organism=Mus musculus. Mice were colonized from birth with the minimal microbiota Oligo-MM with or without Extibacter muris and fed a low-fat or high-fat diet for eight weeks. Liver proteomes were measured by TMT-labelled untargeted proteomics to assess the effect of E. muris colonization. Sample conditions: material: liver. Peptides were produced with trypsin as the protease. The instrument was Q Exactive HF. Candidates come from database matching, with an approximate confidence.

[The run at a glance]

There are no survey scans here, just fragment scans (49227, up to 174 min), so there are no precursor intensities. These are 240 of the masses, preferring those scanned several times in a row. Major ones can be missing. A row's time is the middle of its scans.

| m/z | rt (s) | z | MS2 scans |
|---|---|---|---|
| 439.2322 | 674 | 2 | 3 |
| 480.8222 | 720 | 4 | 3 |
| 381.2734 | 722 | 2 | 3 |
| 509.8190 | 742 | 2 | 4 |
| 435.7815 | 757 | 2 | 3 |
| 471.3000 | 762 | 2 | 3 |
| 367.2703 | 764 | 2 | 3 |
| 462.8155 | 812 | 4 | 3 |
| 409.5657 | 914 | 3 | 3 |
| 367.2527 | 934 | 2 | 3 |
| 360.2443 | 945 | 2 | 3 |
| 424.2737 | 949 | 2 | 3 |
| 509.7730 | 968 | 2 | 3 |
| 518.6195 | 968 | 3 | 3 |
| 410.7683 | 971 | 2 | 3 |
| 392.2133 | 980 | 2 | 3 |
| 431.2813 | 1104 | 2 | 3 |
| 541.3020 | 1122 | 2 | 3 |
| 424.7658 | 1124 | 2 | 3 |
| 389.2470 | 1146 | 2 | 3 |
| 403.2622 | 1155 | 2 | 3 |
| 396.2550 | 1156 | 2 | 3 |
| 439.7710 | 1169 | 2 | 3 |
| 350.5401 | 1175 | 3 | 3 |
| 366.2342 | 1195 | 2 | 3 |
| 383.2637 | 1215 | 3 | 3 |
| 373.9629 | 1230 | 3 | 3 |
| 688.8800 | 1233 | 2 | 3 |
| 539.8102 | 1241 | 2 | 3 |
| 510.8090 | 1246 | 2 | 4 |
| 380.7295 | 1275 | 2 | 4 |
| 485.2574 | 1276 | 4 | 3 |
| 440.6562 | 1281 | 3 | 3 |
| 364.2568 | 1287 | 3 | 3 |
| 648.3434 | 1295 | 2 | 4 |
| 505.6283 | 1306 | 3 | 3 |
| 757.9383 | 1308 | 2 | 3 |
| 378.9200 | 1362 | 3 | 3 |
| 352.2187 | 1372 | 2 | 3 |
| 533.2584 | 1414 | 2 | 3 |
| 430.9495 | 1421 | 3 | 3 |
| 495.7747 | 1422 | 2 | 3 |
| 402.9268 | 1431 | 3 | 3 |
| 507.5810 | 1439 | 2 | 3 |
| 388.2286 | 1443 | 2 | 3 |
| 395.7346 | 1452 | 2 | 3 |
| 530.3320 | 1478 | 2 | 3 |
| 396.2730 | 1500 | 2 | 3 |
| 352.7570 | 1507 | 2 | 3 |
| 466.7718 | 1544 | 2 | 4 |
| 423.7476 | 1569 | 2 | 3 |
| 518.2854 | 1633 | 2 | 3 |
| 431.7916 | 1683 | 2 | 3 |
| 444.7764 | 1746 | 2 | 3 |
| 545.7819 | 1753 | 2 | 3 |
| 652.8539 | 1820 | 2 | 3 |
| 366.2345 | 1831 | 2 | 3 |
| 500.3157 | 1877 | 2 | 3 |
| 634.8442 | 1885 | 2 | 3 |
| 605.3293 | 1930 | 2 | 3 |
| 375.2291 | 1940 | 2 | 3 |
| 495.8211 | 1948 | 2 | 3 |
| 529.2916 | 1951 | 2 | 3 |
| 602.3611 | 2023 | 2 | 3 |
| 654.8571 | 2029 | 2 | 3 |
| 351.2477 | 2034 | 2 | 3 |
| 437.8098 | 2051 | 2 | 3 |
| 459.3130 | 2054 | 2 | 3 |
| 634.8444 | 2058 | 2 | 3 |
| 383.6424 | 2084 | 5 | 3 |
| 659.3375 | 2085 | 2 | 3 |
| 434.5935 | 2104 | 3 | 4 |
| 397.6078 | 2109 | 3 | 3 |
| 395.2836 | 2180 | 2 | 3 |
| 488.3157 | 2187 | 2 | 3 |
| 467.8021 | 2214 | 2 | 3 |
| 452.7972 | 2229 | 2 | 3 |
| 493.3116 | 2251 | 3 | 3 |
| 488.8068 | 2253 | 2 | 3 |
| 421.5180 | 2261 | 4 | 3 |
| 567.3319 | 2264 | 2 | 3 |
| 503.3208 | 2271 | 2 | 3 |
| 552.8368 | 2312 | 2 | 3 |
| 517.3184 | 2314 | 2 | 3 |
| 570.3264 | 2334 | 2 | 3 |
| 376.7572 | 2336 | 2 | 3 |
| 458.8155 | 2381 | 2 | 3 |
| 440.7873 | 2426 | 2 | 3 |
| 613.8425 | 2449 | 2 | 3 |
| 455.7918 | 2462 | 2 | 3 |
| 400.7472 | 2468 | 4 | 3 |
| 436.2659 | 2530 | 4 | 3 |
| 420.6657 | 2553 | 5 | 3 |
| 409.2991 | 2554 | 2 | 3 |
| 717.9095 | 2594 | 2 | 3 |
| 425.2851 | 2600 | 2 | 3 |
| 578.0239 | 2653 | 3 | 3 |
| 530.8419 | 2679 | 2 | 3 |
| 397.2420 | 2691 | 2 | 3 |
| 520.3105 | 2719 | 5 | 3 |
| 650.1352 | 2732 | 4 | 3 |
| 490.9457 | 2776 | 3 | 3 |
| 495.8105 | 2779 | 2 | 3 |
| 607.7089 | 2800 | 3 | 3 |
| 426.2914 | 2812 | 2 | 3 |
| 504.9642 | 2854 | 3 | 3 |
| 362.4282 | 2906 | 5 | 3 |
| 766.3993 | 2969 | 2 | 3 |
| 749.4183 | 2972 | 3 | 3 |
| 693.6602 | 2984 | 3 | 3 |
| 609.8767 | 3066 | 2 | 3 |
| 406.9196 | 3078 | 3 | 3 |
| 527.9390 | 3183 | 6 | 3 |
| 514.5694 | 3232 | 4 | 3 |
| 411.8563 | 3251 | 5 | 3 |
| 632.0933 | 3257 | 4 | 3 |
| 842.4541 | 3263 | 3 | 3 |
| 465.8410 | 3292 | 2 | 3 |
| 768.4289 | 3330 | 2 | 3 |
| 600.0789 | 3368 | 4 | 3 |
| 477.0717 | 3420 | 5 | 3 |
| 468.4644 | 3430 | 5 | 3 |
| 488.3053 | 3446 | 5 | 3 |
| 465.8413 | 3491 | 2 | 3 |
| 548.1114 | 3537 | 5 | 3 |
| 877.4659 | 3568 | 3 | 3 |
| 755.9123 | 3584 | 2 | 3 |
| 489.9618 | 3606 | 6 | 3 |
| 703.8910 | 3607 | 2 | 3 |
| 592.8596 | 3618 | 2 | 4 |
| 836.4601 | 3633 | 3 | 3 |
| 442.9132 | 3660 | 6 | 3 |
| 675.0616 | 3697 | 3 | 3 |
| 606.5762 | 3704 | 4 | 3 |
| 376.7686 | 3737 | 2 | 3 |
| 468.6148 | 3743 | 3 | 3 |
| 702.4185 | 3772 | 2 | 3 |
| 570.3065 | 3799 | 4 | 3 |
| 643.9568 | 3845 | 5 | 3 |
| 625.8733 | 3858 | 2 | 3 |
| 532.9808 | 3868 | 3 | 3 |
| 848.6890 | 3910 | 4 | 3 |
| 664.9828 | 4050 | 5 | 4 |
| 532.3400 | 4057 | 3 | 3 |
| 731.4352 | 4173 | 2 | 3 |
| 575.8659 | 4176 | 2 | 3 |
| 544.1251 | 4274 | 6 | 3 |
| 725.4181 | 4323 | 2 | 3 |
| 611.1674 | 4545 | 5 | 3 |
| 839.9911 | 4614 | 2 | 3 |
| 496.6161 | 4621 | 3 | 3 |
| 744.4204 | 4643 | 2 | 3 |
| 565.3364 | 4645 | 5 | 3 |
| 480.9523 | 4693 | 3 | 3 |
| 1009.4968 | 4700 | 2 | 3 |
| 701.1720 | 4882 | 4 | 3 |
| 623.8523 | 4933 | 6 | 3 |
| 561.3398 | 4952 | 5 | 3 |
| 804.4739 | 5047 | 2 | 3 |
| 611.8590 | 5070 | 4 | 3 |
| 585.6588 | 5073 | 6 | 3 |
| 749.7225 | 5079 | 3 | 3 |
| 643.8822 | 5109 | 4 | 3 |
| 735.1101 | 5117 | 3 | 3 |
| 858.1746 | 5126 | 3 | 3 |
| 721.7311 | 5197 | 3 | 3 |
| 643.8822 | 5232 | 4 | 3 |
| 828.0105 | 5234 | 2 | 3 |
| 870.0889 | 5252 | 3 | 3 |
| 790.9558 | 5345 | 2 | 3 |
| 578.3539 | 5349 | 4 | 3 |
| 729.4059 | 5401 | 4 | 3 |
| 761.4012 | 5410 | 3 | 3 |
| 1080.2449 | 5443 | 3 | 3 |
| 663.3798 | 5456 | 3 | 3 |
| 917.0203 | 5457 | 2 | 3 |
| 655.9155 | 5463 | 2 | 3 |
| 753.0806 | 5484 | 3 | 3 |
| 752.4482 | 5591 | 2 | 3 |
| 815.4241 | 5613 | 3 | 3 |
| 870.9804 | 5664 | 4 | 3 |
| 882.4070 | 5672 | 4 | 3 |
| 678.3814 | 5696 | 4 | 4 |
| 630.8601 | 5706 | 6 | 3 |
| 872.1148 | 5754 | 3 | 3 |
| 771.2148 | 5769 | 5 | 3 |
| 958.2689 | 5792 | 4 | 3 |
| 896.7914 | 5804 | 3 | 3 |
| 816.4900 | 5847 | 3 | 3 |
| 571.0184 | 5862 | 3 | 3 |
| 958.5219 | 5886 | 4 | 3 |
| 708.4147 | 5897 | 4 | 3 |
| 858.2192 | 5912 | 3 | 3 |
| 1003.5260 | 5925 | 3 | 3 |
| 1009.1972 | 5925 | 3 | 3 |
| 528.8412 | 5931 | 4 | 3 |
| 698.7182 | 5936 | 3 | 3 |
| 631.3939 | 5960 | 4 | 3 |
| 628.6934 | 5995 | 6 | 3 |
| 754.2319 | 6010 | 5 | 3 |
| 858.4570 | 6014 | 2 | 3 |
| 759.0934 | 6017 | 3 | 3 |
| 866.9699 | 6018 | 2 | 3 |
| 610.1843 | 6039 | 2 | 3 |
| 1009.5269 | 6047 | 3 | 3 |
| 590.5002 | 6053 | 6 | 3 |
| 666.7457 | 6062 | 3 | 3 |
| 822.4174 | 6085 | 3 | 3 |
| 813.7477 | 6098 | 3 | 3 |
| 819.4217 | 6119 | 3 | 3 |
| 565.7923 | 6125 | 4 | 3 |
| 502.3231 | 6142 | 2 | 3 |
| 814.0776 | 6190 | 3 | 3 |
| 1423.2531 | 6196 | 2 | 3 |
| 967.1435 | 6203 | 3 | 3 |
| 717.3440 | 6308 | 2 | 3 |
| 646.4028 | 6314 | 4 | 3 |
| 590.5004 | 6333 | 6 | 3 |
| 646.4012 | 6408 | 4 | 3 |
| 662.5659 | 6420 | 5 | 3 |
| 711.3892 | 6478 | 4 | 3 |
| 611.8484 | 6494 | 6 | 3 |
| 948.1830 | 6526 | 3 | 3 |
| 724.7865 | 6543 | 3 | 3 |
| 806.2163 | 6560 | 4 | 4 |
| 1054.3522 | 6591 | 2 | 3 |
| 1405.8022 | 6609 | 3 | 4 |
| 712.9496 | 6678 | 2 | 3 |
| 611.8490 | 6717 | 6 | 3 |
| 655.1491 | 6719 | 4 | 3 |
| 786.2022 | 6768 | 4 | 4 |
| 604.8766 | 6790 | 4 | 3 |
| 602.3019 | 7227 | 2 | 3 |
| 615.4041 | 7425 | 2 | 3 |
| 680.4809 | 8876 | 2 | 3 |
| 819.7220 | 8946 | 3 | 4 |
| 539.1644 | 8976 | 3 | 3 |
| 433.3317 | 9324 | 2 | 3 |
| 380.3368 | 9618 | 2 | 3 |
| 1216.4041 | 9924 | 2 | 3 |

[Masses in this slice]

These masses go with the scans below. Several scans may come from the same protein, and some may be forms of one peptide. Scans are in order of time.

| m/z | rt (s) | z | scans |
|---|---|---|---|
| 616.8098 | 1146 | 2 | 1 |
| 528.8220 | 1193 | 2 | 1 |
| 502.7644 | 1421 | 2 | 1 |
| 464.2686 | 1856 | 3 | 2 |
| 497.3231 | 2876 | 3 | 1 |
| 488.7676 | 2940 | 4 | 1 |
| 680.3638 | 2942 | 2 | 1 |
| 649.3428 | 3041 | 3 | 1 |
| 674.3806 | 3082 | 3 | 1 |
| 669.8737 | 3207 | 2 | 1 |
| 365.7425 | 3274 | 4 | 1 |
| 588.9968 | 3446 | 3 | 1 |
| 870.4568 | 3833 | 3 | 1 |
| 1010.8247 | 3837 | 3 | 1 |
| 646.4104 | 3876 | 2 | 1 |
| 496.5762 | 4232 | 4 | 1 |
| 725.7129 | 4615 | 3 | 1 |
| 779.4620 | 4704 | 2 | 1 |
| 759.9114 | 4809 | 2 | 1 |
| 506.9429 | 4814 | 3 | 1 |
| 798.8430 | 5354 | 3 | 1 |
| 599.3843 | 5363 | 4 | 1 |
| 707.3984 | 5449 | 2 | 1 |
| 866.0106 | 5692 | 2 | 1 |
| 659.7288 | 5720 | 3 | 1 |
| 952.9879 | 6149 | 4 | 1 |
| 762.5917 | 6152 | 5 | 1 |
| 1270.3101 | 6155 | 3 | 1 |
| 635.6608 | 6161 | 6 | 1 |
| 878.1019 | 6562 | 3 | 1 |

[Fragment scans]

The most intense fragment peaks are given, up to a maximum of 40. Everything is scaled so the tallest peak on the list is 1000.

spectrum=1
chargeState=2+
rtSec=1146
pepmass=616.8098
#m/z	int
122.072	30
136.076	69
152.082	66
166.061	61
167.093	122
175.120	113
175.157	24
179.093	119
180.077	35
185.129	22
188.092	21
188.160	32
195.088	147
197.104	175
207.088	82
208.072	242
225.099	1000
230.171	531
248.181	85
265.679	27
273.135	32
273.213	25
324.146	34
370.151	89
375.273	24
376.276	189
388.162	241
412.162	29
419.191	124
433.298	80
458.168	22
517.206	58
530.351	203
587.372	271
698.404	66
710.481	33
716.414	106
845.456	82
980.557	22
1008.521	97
Assigned peaks: 136.076 (imm. Y), 197.104 (a2), 207.088 (b2-H2O), 225.099 (b2), 230.171 (tag ion), 370.151 (b3-H2O), 376.276 (y1), 388.162 (b3), 433.298 (y2), 517.206 (b4), 530.351 (y3), 587.372 (y4), 698.404 (y5-H2O), 716.414 (y5), 845.456 (y6), 1008.521 (y7)
Proposed peptide: SHYEEGPGK(+229.16)
ID confidence: near certain
From: Cytochrome c oxidase subunit 7C, mitochondrial (Cox7c, P17665)

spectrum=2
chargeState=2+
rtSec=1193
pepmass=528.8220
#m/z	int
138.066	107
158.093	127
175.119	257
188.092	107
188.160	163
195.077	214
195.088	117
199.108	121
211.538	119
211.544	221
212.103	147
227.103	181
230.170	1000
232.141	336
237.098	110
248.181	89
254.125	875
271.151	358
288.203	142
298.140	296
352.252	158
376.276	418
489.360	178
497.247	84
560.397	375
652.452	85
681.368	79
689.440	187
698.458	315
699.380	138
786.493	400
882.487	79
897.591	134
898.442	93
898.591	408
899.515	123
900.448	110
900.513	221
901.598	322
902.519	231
Assigned peaks: 230.170 (tag ion), 254.125 (b2-NH3), 271.151 (b2), 298.140 (internal PEA), 376.276 (y1), 489.360 (y2), 497.247 (b4), 560.397 (y3), 681.368 (b6), 689.440 (y4), 786.493 (y5)
Proposed peptide: NRPEALK(+229.16)
ID confidence: near certain
From: Methionine-R-sulfoxide reductase B1 (Msrb1, Q9JLC3)

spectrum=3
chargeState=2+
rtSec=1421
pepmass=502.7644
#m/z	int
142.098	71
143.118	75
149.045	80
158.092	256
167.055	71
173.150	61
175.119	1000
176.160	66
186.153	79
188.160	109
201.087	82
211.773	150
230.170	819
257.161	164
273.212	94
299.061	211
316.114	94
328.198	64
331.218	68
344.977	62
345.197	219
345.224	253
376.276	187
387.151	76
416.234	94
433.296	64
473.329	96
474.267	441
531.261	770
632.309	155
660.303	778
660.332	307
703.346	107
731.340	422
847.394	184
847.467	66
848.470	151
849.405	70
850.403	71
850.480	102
Assigned peaks: 158.092 (y1-NH3), 175.119 (y1), 201.087 (internal EA), 230.170 (tag ion), 257.161 (y2-NH3), 316.114 (internal ADE), 328.198 (y3-NH3), 345.197 (b1), 345.224 (y3), 387.151 (internal ADEA), 416.234 (b2), 474.267 (y4), 531.261 (b3), 632.309 (a4), 660.303 (b4), 660.332 (y6), 703.346 (a5), 731.340 (b5)
Proposed peptide: (+229.16)-DADEAVR
ID confidence: near certain
From: Propionyl-CoA carboxylase alpha chain, mitochondrial (Pcca, Q91ZA3)

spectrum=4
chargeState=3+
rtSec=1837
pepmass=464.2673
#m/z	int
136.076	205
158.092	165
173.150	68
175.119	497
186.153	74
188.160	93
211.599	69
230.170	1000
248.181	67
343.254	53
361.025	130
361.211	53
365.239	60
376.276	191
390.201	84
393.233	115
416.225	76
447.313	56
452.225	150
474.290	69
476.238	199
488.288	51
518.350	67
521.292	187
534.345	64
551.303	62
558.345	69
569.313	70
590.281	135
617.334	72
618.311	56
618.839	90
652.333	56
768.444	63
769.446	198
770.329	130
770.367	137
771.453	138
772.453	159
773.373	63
Assigned peaks: 158.092 (y1-NH3), 175.119 (y1), 230.170 (tag ion), 390.201 (b1), 416.225 (y4), 488.288 (b4++), 618.311 (b3)
Proposed peptide: (+229.16)-C(+57.02)VEK(+229.16)PGSR
ID confidence: very likely
From: Mitochondrial import inner membrane translocase subunit Tim8 B (Timm8b, P62077)

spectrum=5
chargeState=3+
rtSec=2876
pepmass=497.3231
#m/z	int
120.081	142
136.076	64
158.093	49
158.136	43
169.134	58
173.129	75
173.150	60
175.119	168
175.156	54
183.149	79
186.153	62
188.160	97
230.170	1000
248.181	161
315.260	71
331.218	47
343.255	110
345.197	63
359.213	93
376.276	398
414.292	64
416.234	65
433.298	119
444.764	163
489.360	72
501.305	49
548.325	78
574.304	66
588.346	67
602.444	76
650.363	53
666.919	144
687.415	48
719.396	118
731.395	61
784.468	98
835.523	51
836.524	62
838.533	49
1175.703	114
Assigned peaks: 230.170 (tag ion), 331.218 (a1), 359.213 (b1), 376.276 (y1), 416.234 (b2), 444.764 (b4++), 489.360 (y2), 501.305 (b5++), 602.444 (y3)
Proposed peptide: (+229.16)-EGK(+229.16)DLIK(+229.16)
ID confidence: near certain
From: Carboxylesterase 3B (Ces3b, Q8VCU1)

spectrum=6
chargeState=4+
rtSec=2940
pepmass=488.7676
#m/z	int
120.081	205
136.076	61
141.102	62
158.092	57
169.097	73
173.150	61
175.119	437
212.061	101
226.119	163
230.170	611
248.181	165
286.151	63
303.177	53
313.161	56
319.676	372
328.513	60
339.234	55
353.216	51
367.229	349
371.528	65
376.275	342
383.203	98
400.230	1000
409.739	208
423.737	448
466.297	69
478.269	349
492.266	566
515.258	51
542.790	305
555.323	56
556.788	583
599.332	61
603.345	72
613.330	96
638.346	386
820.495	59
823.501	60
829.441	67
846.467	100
Assigned peaks: 120.081 (imm. F), 158.092 (y1-NH3), 175.119 (y1), 226.119 (internal PQ), 230.170 (tag ion), 286.151 (y2-NH3), 303.177 (y2), 328.513 (b6+++), 371.528 (b7+++), 383.203 (y3-NH3), 400.230 (y3), 423.737 (b5++), 492.266 (b6++), 515.258 (y4), 556.788 (b7++), 603.345 (b3-NH3), 613.330 (b8++), 829.441 (b5-NH3), 846.467 (b5)
Proposed peptide: (+229.16)-SRFPEHELIVDPQR
ID confidence: near certain
From: Hypoxia up-regulated protein 1 (Hyou1, Q9JKR6)

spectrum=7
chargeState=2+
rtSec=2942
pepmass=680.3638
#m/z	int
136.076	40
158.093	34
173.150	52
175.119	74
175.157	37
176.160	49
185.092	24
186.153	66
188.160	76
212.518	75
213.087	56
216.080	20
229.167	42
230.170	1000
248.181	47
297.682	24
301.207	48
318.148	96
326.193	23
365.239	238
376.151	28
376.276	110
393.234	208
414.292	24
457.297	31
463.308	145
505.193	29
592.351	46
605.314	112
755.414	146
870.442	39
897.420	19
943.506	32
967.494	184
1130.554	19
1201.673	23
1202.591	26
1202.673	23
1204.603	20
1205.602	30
Assigned peaks: 136.076 (imm. Y), 230.170 (tag ion), 365.239 (a1), 376.151 (internal PDY), 376.276 (y1), 393.234 (b1), 463.308 (y2), 505.193 (internal PDYE), 592.351 (y3), 605.314 (b3), 755.414 (y4), 870.442 (y5), 897.420 (b5), 967.494 (y6)
Proposed peptide: (+229.16)-YPDYESK(+229.16)
ID confidence: near certain
From: Hypoxia up-regulated protein 1 (Hyou1, Q9JKR6)

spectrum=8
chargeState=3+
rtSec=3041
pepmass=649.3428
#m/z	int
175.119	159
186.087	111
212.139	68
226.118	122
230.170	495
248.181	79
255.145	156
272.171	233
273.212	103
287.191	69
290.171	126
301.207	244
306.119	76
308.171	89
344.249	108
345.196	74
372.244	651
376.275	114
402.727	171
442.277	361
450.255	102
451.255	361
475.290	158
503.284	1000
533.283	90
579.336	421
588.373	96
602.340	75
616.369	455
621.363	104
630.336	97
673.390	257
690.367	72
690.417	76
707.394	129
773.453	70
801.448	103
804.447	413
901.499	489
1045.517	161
Assigned peaks: 175.119 (y1), 186.087 (internal GQ), 226.118 (internal PQ), 230.170 (tag ion), 255.145 (y2-NH3), 272.171 (y2), 273.212 (a1), 290.171 (y5++), 301.207 (b1), 308.171 (internal HGL), 344.249 (a2), 372.244 (b2), 402.727 (y7++), 442.277 (y4), 451.255 (y8++), 475.290 (a3), 503.284 (b3), 533.283 (internal PQHGL), 579.336 (y5), 588.373 (a4), 616.369 (b4), 630.336 (internal PPQHGL), 673.390 (b5), 690.367 (y6-NH3), 707.394 (y6), 773.453 (a6), 801.448 (b6), 804.447 (y7), 901.499 (y8), 1045.517 (b8)
Proposed peptide: (+229.16)-AAMLGQEDPPQHGLPR
ID confidence: near certain
From: Fatty acid synthase (Fasn, P19096)

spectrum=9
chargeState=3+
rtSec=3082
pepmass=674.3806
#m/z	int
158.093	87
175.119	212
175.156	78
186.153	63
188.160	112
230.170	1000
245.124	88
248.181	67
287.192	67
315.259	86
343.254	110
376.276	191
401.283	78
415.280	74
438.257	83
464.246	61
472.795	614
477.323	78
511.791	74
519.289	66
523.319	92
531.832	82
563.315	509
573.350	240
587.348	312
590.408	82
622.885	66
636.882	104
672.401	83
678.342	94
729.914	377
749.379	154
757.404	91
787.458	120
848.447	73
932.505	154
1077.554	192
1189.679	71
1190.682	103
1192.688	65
Assigned peaks: 158.093 (y1-NH3), 175.119 (y1), 230.170 (tag ion), 245.124 (y2-NH3), 315.259 (a1), 343.254 (b1), 415.280 (b3++), 464.246 (y4), 472.795 (b4++), 523.319 (b5++), 563.315 (y5), 587.348 (b6++), 636.882 (b7++), 672.401 (b8++), 678.342 (y6), 729.914 (b9++), 749.379 (y7), 848.447 (y8), 1077.554 (y10)
Proposed peptide: (+229.16)-LK(+229.16)EDTQVADVTTSR
ID confidence: near certain
From: Fatty acid synthase (Fasn, P19096)

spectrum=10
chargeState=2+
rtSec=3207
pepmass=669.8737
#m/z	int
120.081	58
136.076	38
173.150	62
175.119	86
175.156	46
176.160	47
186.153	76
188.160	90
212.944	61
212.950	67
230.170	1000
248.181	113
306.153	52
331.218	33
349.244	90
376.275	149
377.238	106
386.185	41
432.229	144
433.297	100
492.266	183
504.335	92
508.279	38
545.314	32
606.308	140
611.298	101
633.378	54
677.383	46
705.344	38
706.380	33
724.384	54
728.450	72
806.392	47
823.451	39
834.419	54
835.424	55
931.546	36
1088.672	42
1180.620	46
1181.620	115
Assigned peaks: 175.119 (y1), 230.170 (tag ion), 331.218 (a1), 386.185 (y3-NH3), 611.298 (b3), 724.384 (b4), 728.450 (y6), 823.451 (b5)
Proposed peptide: (+229.16)-EHDLVLPMR
ID confidence: very likely
From: Fatty acid synthase (Fasn, P19096)

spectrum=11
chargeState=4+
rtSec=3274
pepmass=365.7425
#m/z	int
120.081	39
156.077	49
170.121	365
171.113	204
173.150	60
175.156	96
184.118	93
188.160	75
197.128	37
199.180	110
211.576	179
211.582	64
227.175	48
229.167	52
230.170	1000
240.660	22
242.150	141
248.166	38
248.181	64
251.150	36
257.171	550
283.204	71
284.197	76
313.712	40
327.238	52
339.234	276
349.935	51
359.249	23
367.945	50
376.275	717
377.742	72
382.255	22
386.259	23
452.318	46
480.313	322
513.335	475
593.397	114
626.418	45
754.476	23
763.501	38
Assigned peaks: 171.113 (internal LG), 184.118 (b1++), 199.180 (internal LL-CO), 227.175 (internal LL), 230.170 (tag ion), 240.660 (b2++), 242.150 (internal LGA), 251.150 (internal IH), 257.171 (y2++), 284.197 (internal LLG), 313.712 (y3++), 339.234 (a1), 359.249 (y1-NH3), 376.275 (y1), 377.742 (y5++), 382.255 (b5++), 452.318 (a2), 480.313 (b2), 513.335 (y2), 593.397 (b3), 626.418 (y3), 754.476 (y5), 763.501 (b5)
Proposed peptide: (+229.16)-HLLLGAIHK(+229.16)
ID confidence: near certain
From: Tetratricopeptide repeat protein 39C (Ttc39c, Q8VE09)

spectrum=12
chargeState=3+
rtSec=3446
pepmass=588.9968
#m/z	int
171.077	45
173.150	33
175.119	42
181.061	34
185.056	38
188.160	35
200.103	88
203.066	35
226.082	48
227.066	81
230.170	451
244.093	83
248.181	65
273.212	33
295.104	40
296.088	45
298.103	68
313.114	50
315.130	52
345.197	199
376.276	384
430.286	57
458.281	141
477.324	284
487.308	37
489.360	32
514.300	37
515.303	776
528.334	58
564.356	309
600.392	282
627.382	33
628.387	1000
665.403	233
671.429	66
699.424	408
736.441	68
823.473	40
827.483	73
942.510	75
Assigned peaks: 185.056 (internal DS-H2O), 200.103 (internal AQ), 203.066 (internal DS), 230.170 (tag ion), 244.093 (internal QD), 315.130 (internal AQD), 345.197 (b1), 376.276 (y1), 430.286 (a2), 458.281 (b2), 477.324 (y2), 487.308 (a3), 515.303 (b3), 564.356 (y3), 600.392 (a4), 628.387 (b4), 665.403 (y4), 671.429 (a5), 699.424 (b5), 736.441 (y5), 823.473 (y6), 827.483 (b6), 942.510 (b7)
Proposed peptide: (+229.16)-DLGLAQDSATSTK(+229.16)
ID confidence: near certain
From: 3-hydroxyisobutyrate dehydrogenase, mitochondrial (Hibadh, Q99L13)

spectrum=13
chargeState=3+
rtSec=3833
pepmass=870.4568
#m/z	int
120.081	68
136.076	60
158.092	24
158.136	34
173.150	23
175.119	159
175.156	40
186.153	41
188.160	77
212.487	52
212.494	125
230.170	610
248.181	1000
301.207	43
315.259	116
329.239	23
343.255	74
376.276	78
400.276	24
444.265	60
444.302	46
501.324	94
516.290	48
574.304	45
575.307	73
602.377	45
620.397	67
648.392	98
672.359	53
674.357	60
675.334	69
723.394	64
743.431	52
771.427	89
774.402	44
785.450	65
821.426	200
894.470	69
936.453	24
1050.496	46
Assigned peaks: 230.170 (tag ion), 329.239 (b1), 376.276 (y1), 444.265 (b2), 602.377 (y7++), 675.334 (b4), 774.402 (b5)
Proposed peptide: (+229.16)-VDC(+57.02)AVLDC(+57.02)EDGVAENK(+229.16)K(+229.16)
ID confidence: very likely
From: Citramalyl-CoA lyase, mitochondrial (Clybl, Q8R4N0)

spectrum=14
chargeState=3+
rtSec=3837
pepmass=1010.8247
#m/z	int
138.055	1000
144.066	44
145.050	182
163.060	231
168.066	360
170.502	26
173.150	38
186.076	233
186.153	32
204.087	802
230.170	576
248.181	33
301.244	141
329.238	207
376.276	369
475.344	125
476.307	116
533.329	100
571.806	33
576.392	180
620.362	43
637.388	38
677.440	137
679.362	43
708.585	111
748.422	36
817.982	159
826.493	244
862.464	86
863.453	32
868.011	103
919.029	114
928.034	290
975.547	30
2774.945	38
Assigned peaks: 138.055 (oxonium HexNAc fragment), 144.066 (oxonium HexNAc fragment), 168.066 (oxonium HexNAc-2H2O), 186.076 (oxonium HexNAc-H2O), 204.087 (oxonium HexNAc), 230.170 (tag ion), 301.244 (a1), 329.238 (b1), 376.276 (y1), 475.344 (y2), 476.307 (b2), 533.329 (b3), 576.392 (y3), 620.362 (b4), 677.440 (y4), 748.422 (b5), 826.493 (Y0++), 862.464 (b6), 928.034 (Y1++), 975.547 (b7)
Proposed peptide: (+229.16)-VFGSQN(+1378.48)LTTVK(+229.16)
ID confidence: very likely
From: Hypoxia up-regulated protein 1 (Hyou1, Q9JKR6)

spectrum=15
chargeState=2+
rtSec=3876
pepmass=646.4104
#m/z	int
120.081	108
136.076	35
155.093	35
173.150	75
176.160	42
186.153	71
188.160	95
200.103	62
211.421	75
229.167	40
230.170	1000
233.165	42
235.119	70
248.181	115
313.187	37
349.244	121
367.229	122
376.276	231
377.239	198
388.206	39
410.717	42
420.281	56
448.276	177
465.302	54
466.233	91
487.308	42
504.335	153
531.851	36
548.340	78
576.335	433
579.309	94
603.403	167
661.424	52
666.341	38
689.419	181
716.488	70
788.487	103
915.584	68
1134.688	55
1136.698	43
Assigned peaks: 120.081 (imm. F), 200.103 (internal AQ), 230.170 (tag ion), 313.187 (internal AQI), 349.244 (a1), 376.276 (y1), 377.239 (b1), 420.281 (a2), 448.276 (b2), 487.308 (y2-NH3), 504.335 (y2), 548.340 (a3), 576.335 (b3), 603.403 (y3), 661.424 (a4), 689.419 (b4), 716.488 (y4), 788.487 (b5), 915.584 (y6)
Proposed peptide: (+229.16)-FAQIVQK(+229.16)
ID confidence: near certain
From: Mitochondrial import inner membrane translocase subunit Tim8 B (Timm8b, P62077)

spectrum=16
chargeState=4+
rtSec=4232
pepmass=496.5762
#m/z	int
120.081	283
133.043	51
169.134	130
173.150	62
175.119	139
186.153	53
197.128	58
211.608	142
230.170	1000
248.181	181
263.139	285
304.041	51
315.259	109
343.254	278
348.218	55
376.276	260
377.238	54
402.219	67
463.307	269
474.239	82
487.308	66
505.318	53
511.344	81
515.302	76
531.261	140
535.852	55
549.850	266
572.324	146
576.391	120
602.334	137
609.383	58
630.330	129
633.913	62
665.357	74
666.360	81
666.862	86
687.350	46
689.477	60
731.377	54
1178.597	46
Assigned peaks: 230.170 (tag ion), 315.259 (a1), 343.254 (b1), 376.276 (y1), 463.307 (y2), 511.344 (b3), 549.850 (b6++), 576.391 (y3), 689.477 (y4)
Proposed peptide: (+229.16)-LPATEK(+229.16)PVLLSK(+229.16)
ID confidence: near certain
From: Hypoxia up-regulated protein 1 (Hyou1, Q9JKR6)

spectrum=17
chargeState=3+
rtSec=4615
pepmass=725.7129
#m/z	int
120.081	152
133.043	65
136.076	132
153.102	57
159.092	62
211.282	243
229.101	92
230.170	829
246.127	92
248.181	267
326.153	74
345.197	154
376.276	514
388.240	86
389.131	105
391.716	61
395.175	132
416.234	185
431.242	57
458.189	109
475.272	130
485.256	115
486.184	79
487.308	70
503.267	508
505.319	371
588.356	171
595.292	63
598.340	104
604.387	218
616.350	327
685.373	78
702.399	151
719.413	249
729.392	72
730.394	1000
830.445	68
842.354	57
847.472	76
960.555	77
Assigned peaks: 133.043 (imm. C(cam)), 229.101 (internal PM), 230.170 (tag ion), 326.153 (internal PPM), 345.197 (b1), 376.276 (y1), 388.240 (a2), 389.131 (internal PMC(+57.02)), 416.234 (b2), 475.272 (a3), 485.256 (b3-H2O), 486.184 (internal PPMC(+57.02)), 487.308 (y2-H2O), 503.267 (b3), 505.319 (y2), 588.356 (a4), 598.340 (b4-H2O), 604.387 (y3), 616.350 (b4), 702.399 (a5), 719.413 (y4), 730.394 (b5), 830.445 (y5-NH3), 847.472 (y5), 960.555 (y6)
Proposed peptide: (+229.16)-DASINPPMC(+57.02)LQDVEK(+229.16)
ID confidence: near certain
From: Carboxylesterase 3B (Ces3b, Q8VCU1)

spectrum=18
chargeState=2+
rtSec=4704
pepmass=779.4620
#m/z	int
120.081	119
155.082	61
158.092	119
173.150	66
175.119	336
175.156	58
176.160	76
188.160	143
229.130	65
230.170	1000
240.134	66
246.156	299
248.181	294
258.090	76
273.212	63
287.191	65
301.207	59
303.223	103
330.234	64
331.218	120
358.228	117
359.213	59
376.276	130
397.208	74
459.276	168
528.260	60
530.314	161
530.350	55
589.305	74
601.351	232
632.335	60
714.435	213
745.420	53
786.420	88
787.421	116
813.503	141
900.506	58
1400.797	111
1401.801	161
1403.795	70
Assigned peaks: 158.092 (y1-NH3), 175.119 (y1), 229.130 (y2-NH3), 230.170 (tag ion), 246.156 (y2), 303.223 (a1), 331.218 (b1), 459.276 (b2), 530.314 (b3), 601.351 (b4), 632.335 (y6), 714.435 (b5), 745.420 (y7), 813.503 (b6)
Proposed peptide: (+229.16)-TQAALVLGSLEAR
ID confidence: near certain
From: Formimidoyltransferase-cyclodeaminase (Ftcd, Q91XD4)

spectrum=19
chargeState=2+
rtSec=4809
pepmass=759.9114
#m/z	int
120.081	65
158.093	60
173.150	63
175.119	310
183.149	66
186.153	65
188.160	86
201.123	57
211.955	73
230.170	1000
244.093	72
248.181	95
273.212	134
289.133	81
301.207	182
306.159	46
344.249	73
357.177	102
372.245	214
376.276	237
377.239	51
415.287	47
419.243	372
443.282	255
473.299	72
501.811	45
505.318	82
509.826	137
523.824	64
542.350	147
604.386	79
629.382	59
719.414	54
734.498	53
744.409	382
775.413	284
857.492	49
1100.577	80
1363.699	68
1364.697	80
Assigned peaks: 158.093 (y1-NH3), 175.119 (y1), 230.170 (tag ion), 244.093 (internal QD), 273.212 (a1), 289.133 (y2-NH3), 301.207 (b1), 306.159 (y2), 344.249 (a2), 357.177 (internal DIQ), 372.245 (b2), 415.287 (a3), 419.243 (y3), 443.282 (b3), 542.350 (b4), 629.382 (b5), 744.409 (b6), 775.413 (y6), 857.492 (b7), 1100.577 (b9)
Proposed peptide: (+229.16)-AAAVSDIQDLMR
ID confidence: near certain
From: 26S proteasome non-ATPase regulatory subunit 9 (Psmd9, Q9CR00)

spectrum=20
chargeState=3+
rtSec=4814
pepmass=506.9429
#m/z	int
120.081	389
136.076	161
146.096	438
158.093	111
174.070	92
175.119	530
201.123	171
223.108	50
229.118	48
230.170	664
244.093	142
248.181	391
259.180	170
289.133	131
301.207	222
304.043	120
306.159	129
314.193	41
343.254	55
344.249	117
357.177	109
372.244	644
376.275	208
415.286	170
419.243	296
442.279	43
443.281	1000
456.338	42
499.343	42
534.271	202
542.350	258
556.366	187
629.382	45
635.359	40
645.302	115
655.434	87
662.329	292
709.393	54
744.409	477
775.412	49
Same neutral mass as scan 19, at another charge and at about the same time. Recurring here: that scan's b3, b4, b5, b6, y1, y2, y3 and y6.
Assigned peaks: 158.093 (y1-NH3), 175.119 (y1), 201.123 (internal DI-CO), 229.118 (internal DI), 230.170 (tag ion), 244.093 (internal QD), 289.133 (y2-NH3), 301.207 (b1), 306.159 (y2), 344.249 (a2), 357.177 (internal DIQ), 372.244 (b2), 415.286 (a3), 419.243 (y3), 443.281 (b3), 534.271 (y4), 542.350 (b4), 629.382 (b5), 645.302 (y5-NH3), 662.329 (y5), 744.409 (b6), 775.412 (y6)
Proposed peptide: (+229.16)-AAAVSDIQDLMR
ID confidence: near certain
From: 26S proteasome non-ATPase regulatory subunit 9 (Psmd9, Q9CR00)

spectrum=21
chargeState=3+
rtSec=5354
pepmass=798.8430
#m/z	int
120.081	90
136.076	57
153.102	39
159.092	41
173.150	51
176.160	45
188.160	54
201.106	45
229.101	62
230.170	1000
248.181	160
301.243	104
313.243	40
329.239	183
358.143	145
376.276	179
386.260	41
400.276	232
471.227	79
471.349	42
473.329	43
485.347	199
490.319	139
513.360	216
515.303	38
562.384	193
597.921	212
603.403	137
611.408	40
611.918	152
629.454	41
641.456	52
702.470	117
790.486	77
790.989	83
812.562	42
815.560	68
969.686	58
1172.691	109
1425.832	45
Assigned peaks: 201.106 (internal PM-CO), 229.101 (internal PM), 230.170 (tag ion), 301.243 (a1), 329.239 (b1), 358.143 (internal PME), 376.276 (y1), 400.276 (b2), 471.227 (internal PMEI), 485.347 (b5++), 490.319 (y2), 513.360 (b3), 562.384 (b7++), 603.403 (y3), 611.408 (internal VK(+229.16)PG), 611.918 (b8++), 641.456 (internal AIVK(+229.16)), 702.470 (y4), 790.486 (b11++), 790.989 (b11++ isotope), 815.560 (y5), 969.686 (b5), 1172.691 (y8), 1425.832 (y11)
Proposed peptide: (+229.16)-VAIVK(+229.16)PGVPMEIVLNK(+229.16)
ID confidence: near certain
From: Hypoxia up-regulated protein 1 (Hyou1, Q9JKR6)

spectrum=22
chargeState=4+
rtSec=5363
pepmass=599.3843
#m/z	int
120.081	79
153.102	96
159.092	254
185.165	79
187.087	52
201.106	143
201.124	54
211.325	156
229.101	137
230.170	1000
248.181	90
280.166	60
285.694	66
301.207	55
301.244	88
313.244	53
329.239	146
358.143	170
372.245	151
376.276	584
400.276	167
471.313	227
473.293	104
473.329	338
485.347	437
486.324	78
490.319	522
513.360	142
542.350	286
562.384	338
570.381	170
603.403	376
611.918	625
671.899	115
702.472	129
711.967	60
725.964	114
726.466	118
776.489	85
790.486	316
Same neutral mass as scan 21, at another charge and at about the same time. Recurring here: that scan's b5++, b7++, b8++, b11++, y1, y2, y3 and y4.
Assigned peaks: 201.106 (internal PM-CO), 229.101 (internal PM), 230.170 (tag ion), 301.244 (a1), 329.239 (b1), 358.143 (internal PME), 376.276 (y1), 400.276 (b2), 473.293 (y2-NH3), 485.347 (b5++), 490.319 (y2), 513.360 (b3), 562.384 (b7++), 603.403 (y3), 611.918 (b8++), 702.472 (y4), 725.964 (b10++), 726.466 (b10++ isotope), 790.486 (b11++)
Proposed peptide: (+229.16)-VAIVK(+229.16)PGVPMEIVLNK(+229.16)
ID confidence: near certain
From: Hypoxia up-regulated protein 1 (Hyou1, Q9JKR6)

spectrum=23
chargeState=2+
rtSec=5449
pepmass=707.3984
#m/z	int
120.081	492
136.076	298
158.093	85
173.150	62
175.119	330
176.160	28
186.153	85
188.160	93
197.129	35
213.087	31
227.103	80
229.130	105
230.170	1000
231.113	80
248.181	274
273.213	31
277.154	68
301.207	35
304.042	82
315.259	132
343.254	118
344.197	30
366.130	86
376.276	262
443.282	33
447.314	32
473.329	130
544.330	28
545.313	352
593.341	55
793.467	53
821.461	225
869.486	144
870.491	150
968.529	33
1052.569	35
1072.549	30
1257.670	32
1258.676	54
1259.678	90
Assigned peaks: 120.081 (imm. F), 136.076 (imm. Y), 158.093 (y1-NH3), 175.119 (y1), 229.130 (y2-NH3), 230.170 (tag ion), 277.154 (internal YL), 315.259 (a1), 343.254 (b1), 366.130 (internal SDY), 545.313 (b3), 593.341 (y5), 793.467 (a5), 821.461 (b5), 869.486 (y7), 870.491 (y7 isotope), 968.529 (b6)
Proposed peptide: (+229.16)-LSDYLFTVAR
ID confidence: near certain
From: Corrinoid adenosyltransferase MMAB (Mmab, Q9D273)

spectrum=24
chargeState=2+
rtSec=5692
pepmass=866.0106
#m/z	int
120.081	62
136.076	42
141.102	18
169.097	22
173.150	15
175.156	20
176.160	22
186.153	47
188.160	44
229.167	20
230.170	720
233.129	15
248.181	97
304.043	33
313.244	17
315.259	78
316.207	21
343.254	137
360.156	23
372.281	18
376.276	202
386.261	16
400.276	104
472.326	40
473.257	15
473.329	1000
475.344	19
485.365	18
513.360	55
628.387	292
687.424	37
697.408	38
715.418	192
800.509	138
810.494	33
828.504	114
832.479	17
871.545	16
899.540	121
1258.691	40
Assigned peaks: 120.081 (imm. F), 141.102 (internal AP-CO), 169.097 (internal AP), 230.170 (tag ion), 315.259 (a1), 343.254 (b1), 360.156 (internal PFD), 372.281 (a2), 376.276 (y1), 400.276 (b2), 473.329 (y2), 485.365 (a3), 513.360 (b3), 628.387 (b4), 687.424 (a5), 697.408 (b5-H2O), 715.418 (b5), 800.509 (a6), 810.494 (b6-H2O), 828.504 (b6), 832.479 (y5), 871.545 (a7), 899.540 (b7), 1258.691 (b10)
Proposed peptide: (+229.16)-LGLDSLAPFDPK(+229.16)
ID confidence: near certain
From: Formimidoyltransferase-cyclodeaminase (Ftcd, Q91XD4)

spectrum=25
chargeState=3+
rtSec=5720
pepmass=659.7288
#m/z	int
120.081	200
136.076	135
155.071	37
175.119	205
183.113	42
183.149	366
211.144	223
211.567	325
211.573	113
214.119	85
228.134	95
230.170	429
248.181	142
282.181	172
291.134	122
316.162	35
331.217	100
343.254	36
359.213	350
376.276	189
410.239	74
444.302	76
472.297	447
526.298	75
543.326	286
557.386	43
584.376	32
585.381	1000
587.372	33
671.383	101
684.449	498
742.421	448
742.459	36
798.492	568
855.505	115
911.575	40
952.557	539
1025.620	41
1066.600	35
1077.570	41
Assigned peaks: 175.119 (y1), 183.149 (internal PI-CO), 211.144 (internal PI), 214.119 (internal VN), 228.134 (internal NL), 230.170 (tag ion), 282.181 (internal PIA), 316.162 (y3-NH3), 331.217 (a1), 359.213 (b1), 410.239 (internal PIAQ), 444.302 (a2), 472.297 (b2), 526.298 (y5-NH3), 543.326 (y5), 557.386 (a3), 585.381 (b3), 671.383 (y6), 684.449 (b4), 742.421 (y7), 798.492 (b5), 855.505 (y8), 911.575 (b6), 952.557 (y9), 1025.620 (b7), 1066.600 (y10)
Proposed peptide: (+229.16)-ELLVNLNPIAQPLASR
ID confidence: near certain
From: H/ACA ribonucleoprotein complex subunit 2 (Nhp2, Q9CRB2)

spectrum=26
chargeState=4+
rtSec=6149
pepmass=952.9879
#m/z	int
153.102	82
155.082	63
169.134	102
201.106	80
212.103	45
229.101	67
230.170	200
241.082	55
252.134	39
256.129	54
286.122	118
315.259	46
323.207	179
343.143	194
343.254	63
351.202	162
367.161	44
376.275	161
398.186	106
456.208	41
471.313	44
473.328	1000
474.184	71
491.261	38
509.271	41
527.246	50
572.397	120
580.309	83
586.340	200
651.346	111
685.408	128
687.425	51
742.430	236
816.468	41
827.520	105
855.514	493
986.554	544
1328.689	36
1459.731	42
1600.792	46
Assigned peaks: 155.082 (internal PG), 201.106 (internal MP-CO), 229.101 (internal MP), 230.170 (tag ion), 252.134 (internal PGP), 256.129 (internal PAS), 286.122 (internal PMG), 315.259 (a1), 343.143 (internal PMGG), 343.254 (b1), 351.202 (internal VPGP), 376.275 (y1), 456.208 (internal PASEA), 471.313 (b2), 473.328 (y2), 474.184 (internal PMGGM), 509.271 (internal PGPVSA), 527.246 (internal PASEAA), 572.397 (y3), 586.340 (b3), 685.408 (b4), 687.425 (y4), 742.430 (b5), 816.468 (y5), 827.520 (a6), 855.514 (b6), 986.554 (b7), 1328.689 (b11), 1459.731 (b12), 1600.792 (y13)
Proposed peptide: (+229.16)-IQDVGLMPMGGMVPGPVSAAAPASEAAEEEDVPK(+229.16)
ID confidence: very likely
From: Large ribosomal subunit protein bL12m (Mrpl12, Q9DB15)

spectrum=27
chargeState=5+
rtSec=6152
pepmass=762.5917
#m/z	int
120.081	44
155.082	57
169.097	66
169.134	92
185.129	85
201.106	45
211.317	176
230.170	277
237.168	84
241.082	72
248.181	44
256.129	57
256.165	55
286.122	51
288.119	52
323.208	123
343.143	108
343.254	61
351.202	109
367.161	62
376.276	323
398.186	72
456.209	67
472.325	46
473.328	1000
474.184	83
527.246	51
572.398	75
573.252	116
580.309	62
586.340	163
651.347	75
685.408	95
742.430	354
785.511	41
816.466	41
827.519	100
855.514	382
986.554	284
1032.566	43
The same neutral mass as scan 26, in a different charge state and at about the same time. Shared peaks include that scan's b4, b5, b6, b7, y1, y2, y3 and y5.
Assigned peaks: 155.082 (internal PG), 169.097 (internal AP), 230.170 (tag ion), 237.168 (y2++), 256.129 (internal PAS), 286.122 (internal PMG), 288.119 (internal ASE), 343.143 (internal PMGG), 343.254 (b1), 351.202 (internal VPGP), 376.276 (y1), 456.209 (internal PASEA), 473.328 (y2), 474.184 (internal PMGGM), 527.246 (internal PASEAA), 572.398 (y3), 573.252 (internal PMGGMV), 586.340 (b3), 685.408 (b4), 742.430 (b5), 816.466 (y5), 827.519 (a6), 855.514 (b6), 986.554 (b7)
Proposed peptide: (+229.16)-IQDVGLMPMGGMVPGPVSAAAPASEAAEEEDVPK(+229.16)
ID confidence: very likely
From: Large ribosomal subunit protein bL12m (Mrpl12, Q9DB15)

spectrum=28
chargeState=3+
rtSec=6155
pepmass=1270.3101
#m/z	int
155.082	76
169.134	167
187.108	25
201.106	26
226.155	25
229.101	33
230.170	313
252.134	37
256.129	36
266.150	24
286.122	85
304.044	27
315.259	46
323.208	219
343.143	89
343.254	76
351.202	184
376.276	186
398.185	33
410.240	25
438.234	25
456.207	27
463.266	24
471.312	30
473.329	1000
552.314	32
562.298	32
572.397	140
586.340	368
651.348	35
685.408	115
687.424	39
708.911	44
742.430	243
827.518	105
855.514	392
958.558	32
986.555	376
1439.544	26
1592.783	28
The same neutral mass as scan 27, in a different charge state and at about the same time. Recurring here: that scan's b3, b4, b5, b6, b7, y1, y2 and y3.
Assigned peaks: 155.082 (internal PG), 187.108 (internal VS), 201.106 (internal MP-CO), 229.101 (internal MP), 230.170 (tag ion), 252.134 (internal PGP), 256.129 (internal PAS), 286.122 (internal PMG), 315.259 (a1), 343.143 (internal PMGG), 343.254 (b1), 351.202 (internal VPGP), 376.276 (y1), 438.234 (internal PGPVS), 456.207 (internal PASEA), 471.312 (b2), 473.329 (y2), 572.397 (y3), 586.340 (b3), 685.408 (b4), 687.424 (y4), 742.430 (b5), 827.518 (a6), 855.514 (b6), 958.558 (a7), 986.555 (b7)
Proposed peptide: (+229.16)-IQDVGLMPMGGMVPGPVSAAAPASEAAEEEDVPK(+229.16)
ID confidence: very likely
From: Large ribosomal subunit protein bL12m (Mrpl12, Q9DB15)

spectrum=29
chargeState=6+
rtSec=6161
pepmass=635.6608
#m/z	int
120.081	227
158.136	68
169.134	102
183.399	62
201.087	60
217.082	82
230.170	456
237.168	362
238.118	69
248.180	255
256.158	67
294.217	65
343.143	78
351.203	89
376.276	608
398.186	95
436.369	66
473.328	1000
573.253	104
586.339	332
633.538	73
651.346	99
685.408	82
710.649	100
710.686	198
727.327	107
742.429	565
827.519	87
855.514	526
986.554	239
The same neutral mass as scan 27, in a different charge state and at about the same time. Recurring here: scan 27's b3, b4, b5, b6, b7, y1, y2 and y2++.
Assigned peaks: 201.087 (internal EA), 217.082 (internal SE), 230.170 (tag ion), 237.168 (y2++), 343.143 (internal PMGG), 351.203 (internal VPGP), 376.276 (y1), 473.328 (y2), 573.253 (internal PMGGMV), 586.339 (b3), 685.408 (b4), 742.429 (b5), 827.519 (a6), 855.514 (b6), 986.554 (b7)
Proposed peptide: (+229.16)-IQDVGLMPMGGMVPGPVSAAAPASEAAEEEDVPK(+229.16)
ID confidence: toss-up
From: Large ribosomal subunit protein bL12m (Mrpl12, Q9DB15), if the peptide is right

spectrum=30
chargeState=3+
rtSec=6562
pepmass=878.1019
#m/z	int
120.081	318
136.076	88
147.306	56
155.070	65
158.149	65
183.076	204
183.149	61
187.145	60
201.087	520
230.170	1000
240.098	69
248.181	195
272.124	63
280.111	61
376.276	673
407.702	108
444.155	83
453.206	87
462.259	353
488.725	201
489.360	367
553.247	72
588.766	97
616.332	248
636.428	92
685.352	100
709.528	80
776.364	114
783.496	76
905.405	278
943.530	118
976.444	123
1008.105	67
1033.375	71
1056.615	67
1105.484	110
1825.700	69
Assigned peaks: 120.081 (imm. F), 183.076 (internal EA-H2O), 201.087 (internal EA), 230.170 (tag ion), 272.124 (internal AEA), 376.276 (y1), 444.155 (internal PGC(+57.02)E), 462.259 (b2), 489.360 (y2), 616.332 (b4), 636.428 (y3), 776.364 (b5), 783.496 (y4), 905.405 (b6), 943.530 (y5), 976.444 (b7), 1056.615 (y6), 1105.484 (b8)
Proposed peptide: (+229.16)-MTPGC(+57.02)EAEAEAEALC(+57.02)FFIK(+229.16)
ID confidence: near certain
From: Fatty acid synthase (Fasn, P19096)

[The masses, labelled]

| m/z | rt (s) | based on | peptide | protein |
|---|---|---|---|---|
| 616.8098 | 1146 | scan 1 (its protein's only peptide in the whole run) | SHYEEGPGK(+229.16) | Cox7c (rests on one peptide) |
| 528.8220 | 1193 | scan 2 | NRPEALK(+229.16) | Msrb1 |
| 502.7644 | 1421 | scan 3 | (+229.16)-DADEAVR | Pcca |
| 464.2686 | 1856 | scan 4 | (+229.16)-C(+57.02)VEK(+229.16)PGSR | Timm8b |
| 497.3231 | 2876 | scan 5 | (+229.16)-EGK(+229.16)DLIK(+229.16) | Ces3b |
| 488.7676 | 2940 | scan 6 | (+229.16)-SRFPEHELIVDPQR | Hyou1 |
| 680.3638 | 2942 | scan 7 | (+229.16)-YPDYESK(+229.16) | Hyou1 |
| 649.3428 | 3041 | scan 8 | (+229.16)-AAMLGQEDPPQHGLPR | Fasn |
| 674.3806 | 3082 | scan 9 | (+229.16)-LK(+229.16)EDTQVADVTTSR | Fasn |
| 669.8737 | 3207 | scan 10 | (+229.16)-EHDLVLPMR | Fasn |
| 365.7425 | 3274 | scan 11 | (+229.16)-HLLLGAIHK(+229.16) | Ttc39c |
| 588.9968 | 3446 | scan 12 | (+229.16)-DLGLAQDSATSTK(+229.16) | Hibadh |
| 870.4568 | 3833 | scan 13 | (+229.16)-VDC(+57.02)AVLDC(+57.02)EDGVAENK(+229.16)K(+229.16) | Clybl |
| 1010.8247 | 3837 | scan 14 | (+229.16)-VFGSQN(+1378.48)LTTVK(+229.16) | Hyou1 |
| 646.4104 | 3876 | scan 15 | (+229.16)-FAQIVQK(+229.16) | Timm8b |
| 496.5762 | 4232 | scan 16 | (+229.16)-LPATEK(+229.16)PVLLSK(+229.16) | Hyou1 |
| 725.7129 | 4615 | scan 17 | (+229.16)-DASINPPMC(+57.02)LQDVEK(+229.16) | Ces3b |
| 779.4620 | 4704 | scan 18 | (+229.16)-TQAALVLGSLEAR | Ftcd |
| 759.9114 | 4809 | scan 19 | (+229.16)-AAAVSDIQDLMR | Psmd9 |
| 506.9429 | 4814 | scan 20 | (+229.16)-AAAVSDIQDLMR | Psmd9 |
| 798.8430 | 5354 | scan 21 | (+229.16)-VAIVK(+229.16)PGVPMEIVLNK(+229.16) | Hyou1 |
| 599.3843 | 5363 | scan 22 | (+229.16)-VAIVK(+229.16)PGVPMEIVLNK(+229.16) | Hyou1 |
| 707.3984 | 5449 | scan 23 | (+229.16)-LSDYLFTVAR | Mmab |
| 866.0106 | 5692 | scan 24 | (+229.16)-LGLDSLAPFDPK(+229.16) | Ftcd |
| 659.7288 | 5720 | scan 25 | (+229.16)-ELLVNLNPIAQPLASR | Nhp2 |
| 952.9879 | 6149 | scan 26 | (+229.16)-IQDVGLMPMGGMVPGPVSAAAPASEAAEEEDVPK(+229.16) | Mrpl12 |
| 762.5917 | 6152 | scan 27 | (+229.16)-IQDVGLMPMGGMVPGPVSAAAPASEAAEEEDVPK(+229.16) | Mrpl12 |
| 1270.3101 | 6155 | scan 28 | (+229.16)-IQDVGLMPMGGMVPGPVSAAAPASEAAEEEDVPK(+229.16) | Mrpl12 |
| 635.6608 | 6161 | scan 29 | (+229.16)-IQDVGLMPMGGMVPGPVSAAAPASEAAEEEDVPK(+229.16) (uncertain) | Mrpl12, if the peptide is right |
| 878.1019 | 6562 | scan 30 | (+229.16)-MTPGC(+57.02)EAEAEAEALC(+57.02)FFIK(+229.16) | Fasn |

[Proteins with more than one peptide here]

- Scans 4 and 15: 2 peptides of Mitochondrial import inner membrane translocase subunit Tim8 B (Timm8b, P62077). These scans cover residues 40-47 and 74-80 of its 83 residues.
- Scans 5 and 17: 2 peptides of Carboxylesterase 3B (Ces3b, Q8VCU1). These scans cover residues 92-106 and 300-306 of its 571 residues.
- Scans 6, 7, 14, 16, 21 and 22: 5 peptides of Hypoxia up-regulated protein 1 (Hyou1, Q9JKR6). These scans cover residues 47-62, 118-131, 510-520, 531-537 and 878-889 of its 999 residues.
- Scans 8, 9, 10 and 30: 4 peptides of Fatty acid synthase (Fasn, P19096). These scans cover residues 1070-1083, 1160-1175, 2163-2171 and 2348-2366 of its 2504 residues.
- Scans 18 and 24: 2 peptides of Formimidoyltransferase-cyclodeaminase (Ftcd, Q91XD4). These scans cover residues 307-318 and 527-539 of its 541 residues.